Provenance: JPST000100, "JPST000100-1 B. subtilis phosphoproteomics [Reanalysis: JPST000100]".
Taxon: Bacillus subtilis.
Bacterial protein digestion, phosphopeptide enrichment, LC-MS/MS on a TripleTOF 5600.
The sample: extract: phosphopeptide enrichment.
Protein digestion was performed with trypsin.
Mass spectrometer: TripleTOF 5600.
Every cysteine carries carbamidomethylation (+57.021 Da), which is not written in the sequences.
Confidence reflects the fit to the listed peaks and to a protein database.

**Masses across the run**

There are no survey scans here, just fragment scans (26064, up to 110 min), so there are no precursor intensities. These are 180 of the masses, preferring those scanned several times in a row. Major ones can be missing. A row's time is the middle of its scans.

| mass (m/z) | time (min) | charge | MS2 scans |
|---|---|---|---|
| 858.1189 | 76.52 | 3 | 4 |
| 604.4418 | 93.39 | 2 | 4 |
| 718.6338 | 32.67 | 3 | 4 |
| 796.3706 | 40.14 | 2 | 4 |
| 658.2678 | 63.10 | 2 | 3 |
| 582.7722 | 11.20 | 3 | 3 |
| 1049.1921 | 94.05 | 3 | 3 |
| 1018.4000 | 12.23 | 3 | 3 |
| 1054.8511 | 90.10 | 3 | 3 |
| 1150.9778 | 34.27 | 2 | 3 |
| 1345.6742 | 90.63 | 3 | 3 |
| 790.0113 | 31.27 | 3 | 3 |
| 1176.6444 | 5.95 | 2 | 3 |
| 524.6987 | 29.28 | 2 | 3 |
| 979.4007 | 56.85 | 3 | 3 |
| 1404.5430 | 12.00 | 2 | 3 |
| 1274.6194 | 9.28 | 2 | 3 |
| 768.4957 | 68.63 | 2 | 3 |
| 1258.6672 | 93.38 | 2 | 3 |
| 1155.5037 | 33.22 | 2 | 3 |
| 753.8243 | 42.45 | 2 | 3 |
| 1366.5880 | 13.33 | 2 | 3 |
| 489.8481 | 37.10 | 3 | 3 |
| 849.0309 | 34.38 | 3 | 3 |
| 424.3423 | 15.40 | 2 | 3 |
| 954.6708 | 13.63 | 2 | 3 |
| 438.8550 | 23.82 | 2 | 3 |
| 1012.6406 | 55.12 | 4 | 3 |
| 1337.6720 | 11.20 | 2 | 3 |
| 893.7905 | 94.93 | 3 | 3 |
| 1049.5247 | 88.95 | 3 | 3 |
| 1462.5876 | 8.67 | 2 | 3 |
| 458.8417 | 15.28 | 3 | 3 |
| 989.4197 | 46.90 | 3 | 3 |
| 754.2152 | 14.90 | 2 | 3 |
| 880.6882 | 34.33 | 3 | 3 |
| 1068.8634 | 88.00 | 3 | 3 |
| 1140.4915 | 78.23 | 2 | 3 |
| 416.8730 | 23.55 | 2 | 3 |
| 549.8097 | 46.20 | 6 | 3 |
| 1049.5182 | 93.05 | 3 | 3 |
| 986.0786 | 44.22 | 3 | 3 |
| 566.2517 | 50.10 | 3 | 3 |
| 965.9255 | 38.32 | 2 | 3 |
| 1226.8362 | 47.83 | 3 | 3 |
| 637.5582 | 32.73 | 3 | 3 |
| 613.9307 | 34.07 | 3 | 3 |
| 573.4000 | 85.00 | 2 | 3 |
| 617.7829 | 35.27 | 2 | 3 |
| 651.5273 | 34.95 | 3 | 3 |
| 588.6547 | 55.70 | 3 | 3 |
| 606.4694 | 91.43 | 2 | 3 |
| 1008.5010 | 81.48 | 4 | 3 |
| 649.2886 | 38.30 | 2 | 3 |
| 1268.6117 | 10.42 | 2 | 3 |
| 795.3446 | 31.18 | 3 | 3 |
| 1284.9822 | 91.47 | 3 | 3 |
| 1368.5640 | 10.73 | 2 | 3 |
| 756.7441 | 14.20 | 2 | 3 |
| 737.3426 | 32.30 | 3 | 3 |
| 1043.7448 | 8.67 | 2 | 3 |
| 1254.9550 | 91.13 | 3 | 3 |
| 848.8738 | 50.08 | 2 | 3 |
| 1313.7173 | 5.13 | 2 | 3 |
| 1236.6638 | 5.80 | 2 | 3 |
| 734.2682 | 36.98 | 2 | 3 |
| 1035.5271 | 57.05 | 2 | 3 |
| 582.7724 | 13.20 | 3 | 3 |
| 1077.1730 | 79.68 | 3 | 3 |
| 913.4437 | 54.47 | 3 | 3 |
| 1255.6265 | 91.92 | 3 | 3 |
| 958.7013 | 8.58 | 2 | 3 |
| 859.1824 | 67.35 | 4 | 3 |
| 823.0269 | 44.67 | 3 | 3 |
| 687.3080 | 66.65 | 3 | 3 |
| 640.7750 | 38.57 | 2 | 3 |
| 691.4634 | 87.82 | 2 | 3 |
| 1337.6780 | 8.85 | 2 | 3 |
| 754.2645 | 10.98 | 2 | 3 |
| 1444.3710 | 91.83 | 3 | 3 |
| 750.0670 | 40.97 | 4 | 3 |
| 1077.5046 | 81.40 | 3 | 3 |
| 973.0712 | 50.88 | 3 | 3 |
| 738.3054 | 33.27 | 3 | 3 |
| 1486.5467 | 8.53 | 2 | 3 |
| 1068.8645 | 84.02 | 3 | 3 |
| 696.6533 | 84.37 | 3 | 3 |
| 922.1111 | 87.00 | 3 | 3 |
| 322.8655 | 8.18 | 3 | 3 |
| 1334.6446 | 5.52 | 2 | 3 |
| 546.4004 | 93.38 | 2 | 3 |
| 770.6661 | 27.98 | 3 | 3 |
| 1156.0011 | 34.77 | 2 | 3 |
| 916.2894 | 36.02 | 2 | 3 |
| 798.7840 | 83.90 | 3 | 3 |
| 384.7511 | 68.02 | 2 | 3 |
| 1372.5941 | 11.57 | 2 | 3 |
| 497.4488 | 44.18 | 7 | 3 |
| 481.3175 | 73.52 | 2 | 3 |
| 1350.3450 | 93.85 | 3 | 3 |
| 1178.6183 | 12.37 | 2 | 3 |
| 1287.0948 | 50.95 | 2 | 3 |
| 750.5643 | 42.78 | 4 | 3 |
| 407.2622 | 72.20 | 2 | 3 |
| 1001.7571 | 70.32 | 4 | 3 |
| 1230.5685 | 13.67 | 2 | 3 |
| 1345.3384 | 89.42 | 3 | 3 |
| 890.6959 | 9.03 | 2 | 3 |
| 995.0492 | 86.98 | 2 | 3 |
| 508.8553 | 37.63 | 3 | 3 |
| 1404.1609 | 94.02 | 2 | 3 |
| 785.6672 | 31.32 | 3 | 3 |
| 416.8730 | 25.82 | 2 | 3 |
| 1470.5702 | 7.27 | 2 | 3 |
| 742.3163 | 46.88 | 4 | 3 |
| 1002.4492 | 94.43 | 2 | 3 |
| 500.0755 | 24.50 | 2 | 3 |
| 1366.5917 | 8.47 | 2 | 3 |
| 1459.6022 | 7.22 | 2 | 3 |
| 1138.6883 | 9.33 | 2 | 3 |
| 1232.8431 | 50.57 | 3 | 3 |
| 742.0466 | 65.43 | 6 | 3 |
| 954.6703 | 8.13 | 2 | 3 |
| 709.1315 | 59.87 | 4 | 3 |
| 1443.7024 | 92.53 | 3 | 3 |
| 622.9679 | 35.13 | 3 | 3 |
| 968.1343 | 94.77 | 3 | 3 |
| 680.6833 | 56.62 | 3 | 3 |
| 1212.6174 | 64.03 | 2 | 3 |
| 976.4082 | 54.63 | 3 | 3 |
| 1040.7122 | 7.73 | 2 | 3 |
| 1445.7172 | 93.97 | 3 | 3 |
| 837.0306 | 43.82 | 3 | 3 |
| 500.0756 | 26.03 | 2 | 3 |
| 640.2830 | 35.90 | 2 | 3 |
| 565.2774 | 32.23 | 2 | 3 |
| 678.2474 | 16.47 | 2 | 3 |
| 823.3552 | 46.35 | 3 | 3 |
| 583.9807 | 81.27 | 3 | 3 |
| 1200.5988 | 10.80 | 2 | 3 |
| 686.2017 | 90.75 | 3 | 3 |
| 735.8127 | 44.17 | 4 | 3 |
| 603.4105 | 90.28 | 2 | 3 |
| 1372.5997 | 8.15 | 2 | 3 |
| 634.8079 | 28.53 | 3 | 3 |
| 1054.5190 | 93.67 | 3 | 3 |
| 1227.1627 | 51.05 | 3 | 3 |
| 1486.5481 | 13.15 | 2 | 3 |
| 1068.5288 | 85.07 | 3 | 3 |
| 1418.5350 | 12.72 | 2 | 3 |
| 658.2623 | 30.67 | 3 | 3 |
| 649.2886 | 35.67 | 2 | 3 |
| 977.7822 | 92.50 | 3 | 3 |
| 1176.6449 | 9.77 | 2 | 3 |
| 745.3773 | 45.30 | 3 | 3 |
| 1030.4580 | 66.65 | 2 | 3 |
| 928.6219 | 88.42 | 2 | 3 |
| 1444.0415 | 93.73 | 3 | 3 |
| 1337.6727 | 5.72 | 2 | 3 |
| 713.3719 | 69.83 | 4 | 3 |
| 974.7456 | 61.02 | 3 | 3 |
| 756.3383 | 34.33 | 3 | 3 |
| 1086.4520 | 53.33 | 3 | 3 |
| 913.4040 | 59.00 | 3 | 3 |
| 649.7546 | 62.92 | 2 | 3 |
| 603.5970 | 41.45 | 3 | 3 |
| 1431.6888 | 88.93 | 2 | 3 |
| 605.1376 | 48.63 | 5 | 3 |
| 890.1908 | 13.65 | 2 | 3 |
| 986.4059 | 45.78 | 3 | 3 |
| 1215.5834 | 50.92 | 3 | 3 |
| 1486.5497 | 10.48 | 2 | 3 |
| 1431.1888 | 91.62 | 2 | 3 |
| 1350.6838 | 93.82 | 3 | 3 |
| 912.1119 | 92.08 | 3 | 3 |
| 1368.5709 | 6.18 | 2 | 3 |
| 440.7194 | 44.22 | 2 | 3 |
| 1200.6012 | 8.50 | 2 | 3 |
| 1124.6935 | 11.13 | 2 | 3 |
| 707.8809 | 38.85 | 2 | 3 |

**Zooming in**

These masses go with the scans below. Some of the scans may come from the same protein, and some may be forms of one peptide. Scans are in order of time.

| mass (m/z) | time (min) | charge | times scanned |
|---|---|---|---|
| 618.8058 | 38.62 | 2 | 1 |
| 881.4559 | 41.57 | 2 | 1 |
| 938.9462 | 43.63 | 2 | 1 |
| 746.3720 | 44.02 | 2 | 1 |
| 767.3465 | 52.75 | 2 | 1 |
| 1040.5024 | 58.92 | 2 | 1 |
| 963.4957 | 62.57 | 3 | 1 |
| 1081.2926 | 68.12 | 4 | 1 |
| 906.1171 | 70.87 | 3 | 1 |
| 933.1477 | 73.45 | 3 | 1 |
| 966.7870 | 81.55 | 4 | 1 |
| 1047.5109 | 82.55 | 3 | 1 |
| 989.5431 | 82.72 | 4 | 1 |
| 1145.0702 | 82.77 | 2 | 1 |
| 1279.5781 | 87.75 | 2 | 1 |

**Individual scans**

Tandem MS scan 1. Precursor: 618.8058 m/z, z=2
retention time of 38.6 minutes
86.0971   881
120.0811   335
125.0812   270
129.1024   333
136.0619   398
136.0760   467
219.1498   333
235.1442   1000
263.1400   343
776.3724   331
Top candidate: VYTPGVADVCR - 60%
Source protein: NAD-dependent malic enzyme 1 (mleA, P54572), if the peptide is right
Annotation: 776.3724: y_7 | 263.1400: b_2 | 235.1442: a_2 | 136.0760: imm Y

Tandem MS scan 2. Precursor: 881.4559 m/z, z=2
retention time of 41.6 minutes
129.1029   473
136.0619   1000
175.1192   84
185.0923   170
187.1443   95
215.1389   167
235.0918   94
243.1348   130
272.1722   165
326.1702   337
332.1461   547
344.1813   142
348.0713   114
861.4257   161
Top candidate: IETLIHELHSEKPSE - 90%
Source protein: Ribosome-binding factor A (rbfA, P32731)
Annotation: 235.0918: y_2 | 332.1461: y_3 | 243.1348: b_2 | 344.1813: b_3 | 326.1702: b_3-H2O | 215.1389: a_2

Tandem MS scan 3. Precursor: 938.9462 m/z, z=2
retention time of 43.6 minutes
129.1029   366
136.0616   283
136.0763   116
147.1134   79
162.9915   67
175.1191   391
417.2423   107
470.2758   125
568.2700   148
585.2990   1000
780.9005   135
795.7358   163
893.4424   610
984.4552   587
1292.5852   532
Top candidate: RAIEDHFDYSPELER - 90%
Source protein: UTP--glucose-1-phosphate uridylyltransferase (gtaB, Q05852)
Annotation: 175.1191: y_1 | 417.2423: y_3 | 893.4424: y_7 | 1292.5852: y_10 | 470.2758: b_4 | 585.2990: b_5 | 984.4552: b_8 | 568.2700: b_5-NH3 | 136.0763: imm Y

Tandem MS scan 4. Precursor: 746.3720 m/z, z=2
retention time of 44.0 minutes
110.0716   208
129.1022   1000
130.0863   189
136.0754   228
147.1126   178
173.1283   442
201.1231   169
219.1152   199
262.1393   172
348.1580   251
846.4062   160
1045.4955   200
Top candidate: SLM[+15.9949]VAQNDIEIDK - 99%
Source protein: Asparagine synthetase [glutamine-hydrolyzing] 1 (asnB, P54420)
Annotation: 147.1126: y_1 | 262.1393: y_2 | 201.1231: b_2 | 348.1580: b_3 | 129.1022: y_1-H2O | 130.0863: y_1-NH3 | 173.1283: a_2

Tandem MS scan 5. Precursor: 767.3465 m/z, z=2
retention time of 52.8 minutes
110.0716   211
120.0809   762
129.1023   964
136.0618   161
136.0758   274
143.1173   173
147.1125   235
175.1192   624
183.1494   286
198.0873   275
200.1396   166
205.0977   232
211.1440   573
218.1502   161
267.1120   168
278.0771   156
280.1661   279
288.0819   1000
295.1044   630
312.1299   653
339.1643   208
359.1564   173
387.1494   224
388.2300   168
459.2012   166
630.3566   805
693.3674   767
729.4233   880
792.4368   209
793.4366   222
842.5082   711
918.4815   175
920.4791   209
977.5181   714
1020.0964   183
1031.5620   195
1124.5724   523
Top candidate: S[+79.9663]QNFGQVSNAFVR - 99%
Source protein: General stress protein 16U (yceD, P80875) (or a close relative)
Annotation: 175.1192: y_1 | 693.3674: y_6 | 792.4368: y_7 | 977.5181: y_9 | 198.0873: b_2-H3PO4 | 312.1299: b_3-H3PO4 | 459.2012: b_4-H3PO4 | 120.0809: imm F

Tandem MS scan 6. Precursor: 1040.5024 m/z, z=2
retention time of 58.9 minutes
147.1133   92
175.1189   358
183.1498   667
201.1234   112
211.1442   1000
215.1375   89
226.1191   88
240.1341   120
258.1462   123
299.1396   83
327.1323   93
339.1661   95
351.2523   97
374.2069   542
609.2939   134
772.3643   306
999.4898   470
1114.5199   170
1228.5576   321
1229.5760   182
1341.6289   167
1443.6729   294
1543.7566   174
Top candidate: PLYYTTINDQVYFASER - 99%
Source protein: Asparagine synthetase [glutamine-hydrolyzing] 1 (asnB, P54420)
Annotation: 175.1189: y_1 | 609.2939: y_5 | 772.3643: y_6 | 999.4898: y_8 | 1114.5199: y_9 | 1228.5576: y_10 | 1341.6289: y_11 | 1543.7566: y_13 | 211.1442: b_2 | 374.2069: b_3 | 183.1498: a_2 | 215.1375: internal-TI | 299.1396: internal-YY-CO | 327.1323: internal-YY

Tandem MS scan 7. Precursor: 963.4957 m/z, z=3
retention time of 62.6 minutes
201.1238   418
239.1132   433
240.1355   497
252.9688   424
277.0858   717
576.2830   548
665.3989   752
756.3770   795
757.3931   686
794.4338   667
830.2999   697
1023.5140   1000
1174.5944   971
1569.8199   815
Top candidate: THVRFDYSKALTFFNEHELTYLR via the M+1 peak - 60%
Source protein: Glucose-6-phosphate isomerase (pgi, P80860), if the peptide is right
Annotation: 665.3989: y_5 | 794.4338: y_6 | 1174.5944: y_9 | 239.1132: b_2 | 756.3770: b_6

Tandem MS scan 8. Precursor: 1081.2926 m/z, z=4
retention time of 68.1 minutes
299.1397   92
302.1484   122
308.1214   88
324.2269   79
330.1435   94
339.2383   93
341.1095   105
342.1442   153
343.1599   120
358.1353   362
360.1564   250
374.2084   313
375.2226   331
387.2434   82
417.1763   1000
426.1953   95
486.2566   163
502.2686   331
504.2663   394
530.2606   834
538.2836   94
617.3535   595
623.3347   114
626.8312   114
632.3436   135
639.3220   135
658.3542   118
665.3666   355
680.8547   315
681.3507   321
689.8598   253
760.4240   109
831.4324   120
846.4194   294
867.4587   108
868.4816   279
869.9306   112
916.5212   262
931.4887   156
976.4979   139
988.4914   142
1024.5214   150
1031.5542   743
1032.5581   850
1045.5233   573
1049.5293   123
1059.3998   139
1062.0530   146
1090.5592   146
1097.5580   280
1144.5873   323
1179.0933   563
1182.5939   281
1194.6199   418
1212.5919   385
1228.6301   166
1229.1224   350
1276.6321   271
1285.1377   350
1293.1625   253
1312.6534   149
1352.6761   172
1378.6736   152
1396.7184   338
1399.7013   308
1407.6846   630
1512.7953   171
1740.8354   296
Top candidate: DPFGIKPLYYTTINDQVYFASERKSLMVAQNDIEIDK - 90%
Source protein: Asparagine synthetase [glutamine-hydrolyzing] 1 (asnB, P54420)
Annotation: 375.2226: y_3 | 504.2663: y_4 | 617.3535: y_5 | 846.4194: y_7 | 1045.5233: y_9 | 1144.5873: y_10 | 1097.5580: y_19++ | 1179.0933: y_20++ | 1228.6301: y_21++ | 360.1564: b_3 | 417.1763: b_4 | 530.2606: b_5 | 658.3542: b_6 | 868.4816: b_8 | 1031.5542: b_9 | 1194.6199: b_10 | 1396.7184: b_12 | 869.9306: b_15++ | 486.2566: y_4-H2O | 342.1442: b_3-H2O | 639.3220: b_11-H2O++ | 689.8598: b_12-H2O++ | 502.2686: a_5 | 302.1484: internal-PFG | 339.2383: internal-IKP | 343.1599: internal-IND | 358.1353: internal-NDQ | 374.2084: internal-PLY | 1032.5581: b_9 13C | 1229.1224: y_21++ 13C

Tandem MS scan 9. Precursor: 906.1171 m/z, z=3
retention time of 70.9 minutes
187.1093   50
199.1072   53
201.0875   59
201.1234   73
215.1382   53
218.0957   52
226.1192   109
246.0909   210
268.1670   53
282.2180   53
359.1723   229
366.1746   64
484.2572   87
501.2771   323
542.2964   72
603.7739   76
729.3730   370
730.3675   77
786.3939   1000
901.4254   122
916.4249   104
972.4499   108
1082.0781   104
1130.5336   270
Top candidate: unknown

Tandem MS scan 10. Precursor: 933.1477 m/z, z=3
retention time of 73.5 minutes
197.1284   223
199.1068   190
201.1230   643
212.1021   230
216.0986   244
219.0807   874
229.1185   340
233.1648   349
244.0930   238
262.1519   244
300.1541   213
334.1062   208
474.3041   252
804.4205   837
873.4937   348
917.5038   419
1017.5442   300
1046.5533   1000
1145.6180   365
Top candidate: IFNTYGPTEATVAVTSVEITNDVISR - 60%
Source protein: D-alanine--D-alanyl carrier protein ligase (dltA, P39581), if the peptide is right
Annotation: 262.1519: y_2 | 474.3041: y_4 | 804.4205: y_7 | 917.5038: y_8 | 1046.5533: y_9 | 1145.6180: y_10 | 233.1648: a_2 | 199.1068: internal-PT | 201.1230: internal-TV | 216.0986: internal-NT | 229.1185: internal-VE

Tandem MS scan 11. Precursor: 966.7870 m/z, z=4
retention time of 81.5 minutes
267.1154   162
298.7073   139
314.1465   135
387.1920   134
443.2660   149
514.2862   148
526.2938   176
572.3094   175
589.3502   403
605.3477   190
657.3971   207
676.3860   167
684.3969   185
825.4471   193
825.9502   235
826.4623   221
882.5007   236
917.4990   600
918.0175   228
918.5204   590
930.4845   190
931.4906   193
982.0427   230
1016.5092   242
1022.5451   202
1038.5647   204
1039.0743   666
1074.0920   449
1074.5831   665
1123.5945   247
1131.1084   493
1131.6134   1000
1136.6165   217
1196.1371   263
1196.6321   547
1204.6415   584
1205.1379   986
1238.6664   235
Top candidate: ALTDLGIKTNVTLIFNANQ[+0.9840]ALLAARAGATYVSPFLGR via the M+2 peak - 35% or ALTDLGIKTNVTLIFNAN[+0.9840]QALLAARAGATYVSPFLGR via the M+2 peak - 15% or ALTDLGIKTN[+0.9840]VTLIFNANQALLAARAGATYVSPFLGR via the M+2 peak - 15% or ALTDLGIKTNVTLIFN[+0.9840]ANQALLAARAGATYVSPFLGR via the M+2 peak - 15%
Source protein: Transaldolase (tal, P19669)
Annotation (best match): 589.3502: y_5 | 676.3860: y_6 | 1238.6664: y_12 | 825.4471: y_16++ | 982.0427: y_19++ | 1039.0743: y_20++ | 1074.5831: y_21++ | 1131.6134: y_22++ | 1205.1379: y_23++ | 514.2862: b_5 | 684.3969: b_7 | 572.3094: y_5-NH3 | 1022.5451: y_9-NH3 | 1196.1371: y_23-H2O++ | 1196.6321: y_23-NH3++ | 605.3477: b_12-H2O++ | 387.1920: internal-TDLG | 443.2660: internal-KTNV | 825.9502: y_16++ 13C

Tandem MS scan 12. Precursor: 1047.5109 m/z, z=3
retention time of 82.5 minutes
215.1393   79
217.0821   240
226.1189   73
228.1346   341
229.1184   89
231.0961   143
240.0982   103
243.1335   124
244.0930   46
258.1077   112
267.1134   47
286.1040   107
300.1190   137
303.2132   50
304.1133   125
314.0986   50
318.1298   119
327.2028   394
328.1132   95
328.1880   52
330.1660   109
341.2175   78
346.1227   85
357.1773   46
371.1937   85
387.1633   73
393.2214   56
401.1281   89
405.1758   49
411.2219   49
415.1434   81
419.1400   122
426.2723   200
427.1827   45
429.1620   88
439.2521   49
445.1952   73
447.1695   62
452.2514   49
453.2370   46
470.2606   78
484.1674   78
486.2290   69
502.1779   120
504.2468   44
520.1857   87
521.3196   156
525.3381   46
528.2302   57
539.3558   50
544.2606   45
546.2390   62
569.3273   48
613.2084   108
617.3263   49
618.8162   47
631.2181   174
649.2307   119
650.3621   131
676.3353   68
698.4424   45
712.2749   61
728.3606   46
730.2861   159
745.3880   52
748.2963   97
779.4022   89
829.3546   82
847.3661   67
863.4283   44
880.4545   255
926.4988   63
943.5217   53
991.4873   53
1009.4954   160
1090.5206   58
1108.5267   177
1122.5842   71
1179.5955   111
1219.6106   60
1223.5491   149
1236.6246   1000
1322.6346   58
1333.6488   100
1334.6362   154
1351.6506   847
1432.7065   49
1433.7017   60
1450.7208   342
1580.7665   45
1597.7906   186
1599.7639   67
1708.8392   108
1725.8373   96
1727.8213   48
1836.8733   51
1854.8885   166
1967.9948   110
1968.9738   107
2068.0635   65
Top candidate: SDTDTEVVVQVIEQFVN[+0.9840]GGLETEEAFRK - 99%
Source protein: Glutamine--fructose-6-phosphate aminotransferase [isomerizing] (glmS, P0CI73)
Annotation: 303.2132: y_2 | 521.3196: y_4 | 650.3621: y_5 | 779.4022: y_6 | 880.4545: y_7 | 1009.4954: y_8 | 1122.5842: y_9 | 1179.5955: y_10 | 1236.6246: y_11 | 618.8162: y_11++ | 1351.6506: y_12 | 676.3353: y_12++ | 1450.7208: y_13 | 1597.7906: y_14 | 1725.8373: y_15 | 863.4283: y_15++ | 1854.8885: y_16 | 1967.9948: y_17 | 304.1133: b_3 | 419.1400: b_4 | 520.1857: b_5 | 649.2307: b_6 | 748.2963: b_7 | 847.3661: b_8 | 991.4873: y_8-H2O | 1219.6106: y_11-NH3 | 1333.6488: y_12-H2O | 1334.6362: y_12-NH3 | 1432.7065: y_13-H2O | 1433.7017: y_13-NH3 | 1580.7665: y_14-NH3 | 1708.8392: y_15-NH3 | 1836.8733: y_16-H2O | 286.1040: b_3-H2O | 401.1281: b_4-H2O | 502.1779: b_5-H2O | 631.2181: b_6-H2O | 730.2861: b_7-H2O | 829.3546: b_8-H2O | 215.1393: internal-IE-CO | 217.0821: internal-DT | 228.1346: internal-VQ | 229.1184: internal-EV | 231.0961: internal-TE | 240.0982: internal-EQ-H2O | 243.1335: internal-IE | 258.1077: internal-EQ | 300.1190: internal-TDT-H2O | 318.1298: internal-TDT | 327.2028: internal-VVQ | 328.1132: internal-DTE-H2O | 328.1880: internal-EVV | 330.1660: internal-TEV | 341.2175: internal-QVI | 346.1227: internal-DTE | 357.1773: internal-GGLE | 371.1937: internal-IEQ | 387.1633: internal-EQF-H2O | 405.1758: internal-EQF | 426.2723: internal-VVVQ | 445.1952: internal-DTEV | 447.1695: internal-TDTE | 470.2606: internal-QVIE | 504.2468: internal-EQFV

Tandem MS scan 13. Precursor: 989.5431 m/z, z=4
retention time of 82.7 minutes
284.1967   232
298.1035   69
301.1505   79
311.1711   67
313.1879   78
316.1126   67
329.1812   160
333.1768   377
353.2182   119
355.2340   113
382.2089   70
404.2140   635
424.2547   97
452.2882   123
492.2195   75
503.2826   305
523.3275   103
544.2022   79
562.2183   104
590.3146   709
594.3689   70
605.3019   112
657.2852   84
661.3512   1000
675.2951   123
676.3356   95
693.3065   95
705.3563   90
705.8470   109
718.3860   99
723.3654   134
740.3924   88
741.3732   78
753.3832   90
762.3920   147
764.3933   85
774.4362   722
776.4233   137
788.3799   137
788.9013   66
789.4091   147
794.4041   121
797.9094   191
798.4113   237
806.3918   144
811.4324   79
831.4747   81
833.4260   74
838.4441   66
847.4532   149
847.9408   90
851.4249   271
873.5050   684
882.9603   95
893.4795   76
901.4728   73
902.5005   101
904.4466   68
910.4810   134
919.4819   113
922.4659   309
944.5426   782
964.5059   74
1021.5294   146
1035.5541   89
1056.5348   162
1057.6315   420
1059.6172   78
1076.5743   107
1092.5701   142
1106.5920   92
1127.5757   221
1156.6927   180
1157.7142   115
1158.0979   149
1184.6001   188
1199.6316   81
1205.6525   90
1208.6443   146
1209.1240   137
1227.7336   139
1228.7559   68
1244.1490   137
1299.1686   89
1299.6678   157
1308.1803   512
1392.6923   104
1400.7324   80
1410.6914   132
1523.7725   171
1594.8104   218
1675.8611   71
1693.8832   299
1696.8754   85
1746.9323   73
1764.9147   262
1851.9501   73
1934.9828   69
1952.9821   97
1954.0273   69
Top candidate: EADYTLLLHAGPEIAVASTKAYTAQIAVLAVLASVAADK - 99%
Source protein: Glutamine--fructose-6-phosphate aminotransferase [isomerizing] (glmS, P0CI73)
Annotation: 333.1768: y_3 | 404.2140: y_4 | 503.2826: y_5 | 590.3146: y_6 | 661.3512: y_7 | 774.4362: y_8 | 873.5050: y_9 | 944.5426: y_10 | 1057.6315: y_11 | 1156.6927: y_12 | 1227.7336: y_13 | 316.1126: b_3 | 693.3065: b_6 | 806.3918: b_7 | 919.4819: b_8 | 1056.5348: b_9 | 1127.5757: b_10 | 1184.6001: b_11 | 1410.6914: b_13 | 705.8470: b_13++ | 1523.7725: b_14 | 762.3920: b_14++ | 1594.8104: b_15 | 797.9094: b_15++ | 1693.8832: b_16 | 847.4532: b_16++ | 1764.9147: b_17 | 882.9603: b_17++ | 1851.9501: b_18 | 1952.9821: b_19 | 1076.5743: b_21++ | 1158.0979: b_22++ | 1244.1490: b_24++ | 1308.1803: b_25++ | 298.1035: b_3-H2O | 562.2183: b_5-H2O | 675.2951: b_6-H2O | 788.3799: b_7-H2O | 901.4728: b_8-H2O | 1392.6923: b_13-H2O | 753.3832: b_14-H2O++ | 788.9013: b_15-H2O++ | 1675.8611: b_16-H2O | 838.4441: b_16-H2O++ | 1934.9828: b_19-H2O | 1199.6316: b_23-H2O++ | 1299.1686: b_25-H2O++ | 1299.6678: b_25-NH3++ | 284.1967: internal-IAV | 301.1505: internal-TAQ | 313.1879: internal-AQI | 329.1812: internal-AVAS | 355.2340: internal-IAVA | 798.4113: b_15++ 13C

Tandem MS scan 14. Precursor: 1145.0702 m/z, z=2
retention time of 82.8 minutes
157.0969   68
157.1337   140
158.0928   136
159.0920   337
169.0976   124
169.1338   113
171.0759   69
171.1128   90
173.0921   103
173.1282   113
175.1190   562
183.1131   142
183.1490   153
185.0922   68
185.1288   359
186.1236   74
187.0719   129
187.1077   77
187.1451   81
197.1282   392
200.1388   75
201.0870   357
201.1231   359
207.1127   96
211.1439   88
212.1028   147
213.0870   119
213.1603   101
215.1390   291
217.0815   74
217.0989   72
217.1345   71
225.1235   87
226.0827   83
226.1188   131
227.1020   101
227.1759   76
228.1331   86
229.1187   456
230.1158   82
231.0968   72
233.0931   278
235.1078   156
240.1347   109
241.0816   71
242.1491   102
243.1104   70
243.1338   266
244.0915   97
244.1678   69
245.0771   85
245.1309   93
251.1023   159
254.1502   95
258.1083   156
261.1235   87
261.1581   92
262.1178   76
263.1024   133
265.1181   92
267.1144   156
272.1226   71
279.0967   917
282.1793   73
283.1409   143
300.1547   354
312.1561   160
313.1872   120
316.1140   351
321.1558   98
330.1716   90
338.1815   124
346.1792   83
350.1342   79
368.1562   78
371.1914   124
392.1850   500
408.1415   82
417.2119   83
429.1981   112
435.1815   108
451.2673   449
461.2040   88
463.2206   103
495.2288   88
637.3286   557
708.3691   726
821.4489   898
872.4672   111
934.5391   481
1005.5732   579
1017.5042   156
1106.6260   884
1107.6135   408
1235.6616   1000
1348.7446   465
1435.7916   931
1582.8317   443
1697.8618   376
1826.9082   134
Top candidate: YDLAEDFSIETAIIAGELYR - 99%
Source protein: General stress protein 16U (yceD, P80875)
Annotation: 175.1190: y_1 | 338.1815: y_2 | 451.2673: y_3 | 637.3286: y_5 | 708.3691: y_6 | 821.4489: y_7 | 934.5391: y_8 | 1005.5732: y_9 | 1106.6260: y_10 | 1235.6616: y_11 | 1348.7446: y_12 | 1435.7916: y_13 | 1582.8317: y_14 | 1697.8618: y_15 | 1826.9082: y_16 | 279.0967: b_2 | 392.1850: b_3 | 463.2206: b_4 | 158.0928: y_1-NH3 | 321.1558: y_2-NH3 | 251.1023: a_2 | 157.1337: internal-LA-CO | 173.0921: internal-TA | 173.1282: internal-SI-CO | 183.1131: internal-SI-H2O | 185.1288: internal-LA | 187.0719: internal-GE | 201.0870: internal-AE | 201.1231: internal-SI | 207.1127: internal-FS-CO | 213.0870: internal-ET-H2O | 215.1390: internal-IE-CO | 217.0815: internal-ED-CO | 217.0989: internal-FS-H2O | 225.1235: internal-IE-H2O | 227.1759: internal-II | 229.1187: internal-DL | 231.0968: internal-ET | 235.1078: internal-FS | 242.1491: internal-IAG | 243.1338: internal-IE | 245.0771: internal-ED | 258.1083: internal-AGE | 263.1024: internal-DF | 300.1547: internal-DLA | 316.1140: internal-AED | 350.1342: internal-DFS | 371.1914: internal-IAGE | 429.1981: internal-DLAE

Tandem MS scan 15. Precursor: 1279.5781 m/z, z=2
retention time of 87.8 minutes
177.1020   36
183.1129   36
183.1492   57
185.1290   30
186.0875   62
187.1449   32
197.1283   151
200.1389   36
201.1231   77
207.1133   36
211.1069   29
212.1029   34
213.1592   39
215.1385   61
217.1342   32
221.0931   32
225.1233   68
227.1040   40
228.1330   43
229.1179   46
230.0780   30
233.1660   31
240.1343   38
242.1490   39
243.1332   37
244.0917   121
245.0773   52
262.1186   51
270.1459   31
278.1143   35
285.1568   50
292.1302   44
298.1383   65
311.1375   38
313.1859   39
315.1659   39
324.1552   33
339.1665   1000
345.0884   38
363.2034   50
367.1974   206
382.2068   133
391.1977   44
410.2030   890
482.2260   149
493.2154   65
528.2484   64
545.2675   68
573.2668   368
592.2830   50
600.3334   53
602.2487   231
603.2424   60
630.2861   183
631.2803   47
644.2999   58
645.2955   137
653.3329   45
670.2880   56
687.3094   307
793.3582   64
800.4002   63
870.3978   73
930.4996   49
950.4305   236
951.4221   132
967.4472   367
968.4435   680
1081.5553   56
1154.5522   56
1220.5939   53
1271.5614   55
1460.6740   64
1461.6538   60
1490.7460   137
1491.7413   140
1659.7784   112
Top candidate: unidentified

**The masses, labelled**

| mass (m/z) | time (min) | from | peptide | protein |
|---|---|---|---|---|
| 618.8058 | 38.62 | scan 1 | VYTPGVADVCR (uncertain) | mleA, if the peptide is right |
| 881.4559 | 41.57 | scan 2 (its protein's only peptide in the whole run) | IETLIHELHSEKPSE | rbfA (rests on one peptide) |
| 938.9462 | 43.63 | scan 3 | RAIEDHFDYSPELER | gtaB |
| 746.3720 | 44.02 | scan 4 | SLM[+15.9949]VAQNDIEIDK | asnB |
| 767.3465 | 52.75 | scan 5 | S[+79.9663]QNFGQVSNAFVR | yceD (or a close relative) |
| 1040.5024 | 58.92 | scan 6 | PLYYTTINDQVYFASER | asnB |
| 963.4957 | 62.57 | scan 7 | THVRFDYSKALTFFNEHELTYLR via the M+1 peak (uncertain) | pgi, if the peptide is right |
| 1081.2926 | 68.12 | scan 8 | DPFGIKPLYYTTINDQVYFASERKSLMVAQNDIEIDK | asnB |
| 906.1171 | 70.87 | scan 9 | not assigned | - |
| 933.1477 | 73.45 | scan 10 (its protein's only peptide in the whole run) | IFNTYGPTEATVAVTSVEITNDVISR (uncertain) | dltA, if the peptide is right (rests on one peptide) |
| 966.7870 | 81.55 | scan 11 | ALTDLGIKTNVTLIFNANQ[+0.9840]ALLAARAGATYVSPFLGR via the M+2 peak (uncertain) | tal |
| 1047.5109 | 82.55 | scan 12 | SDTDTEVVVQVIEQFVN[+0.9840]GGLETEEAFRK | glmS |
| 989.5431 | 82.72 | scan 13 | EADYTLLLHAGPEIAVASTKAYTAQIAVLAVLASVAADK | glmS |
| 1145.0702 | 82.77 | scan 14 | YDLAEDFSIETAIIAGELYR | yceD |
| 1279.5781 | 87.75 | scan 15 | not assigned | - |

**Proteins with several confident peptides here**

- Scans 4, 6 and 8: 3 peptides of Asparagine synthetase [glutamine-hydrolyzing] 1 (asnB, P54420). These scans cover residues 142-178 of its 632 residues.
- Scans 5 and 14: 2 peptides of General stress protein 16U (yceD, P80875). These scans cover residues 119-131 and 144-163 of its 193 residues. 1 of the peptides could also come from a close relative.
- Scans 12 and 13: 2 peptides of Glutamine--fructose-6-phosphate aminotransferase [isomerizing] (glmS, P0CI73). These scans cover residues 120-147 and 381-419 of its 600 residues.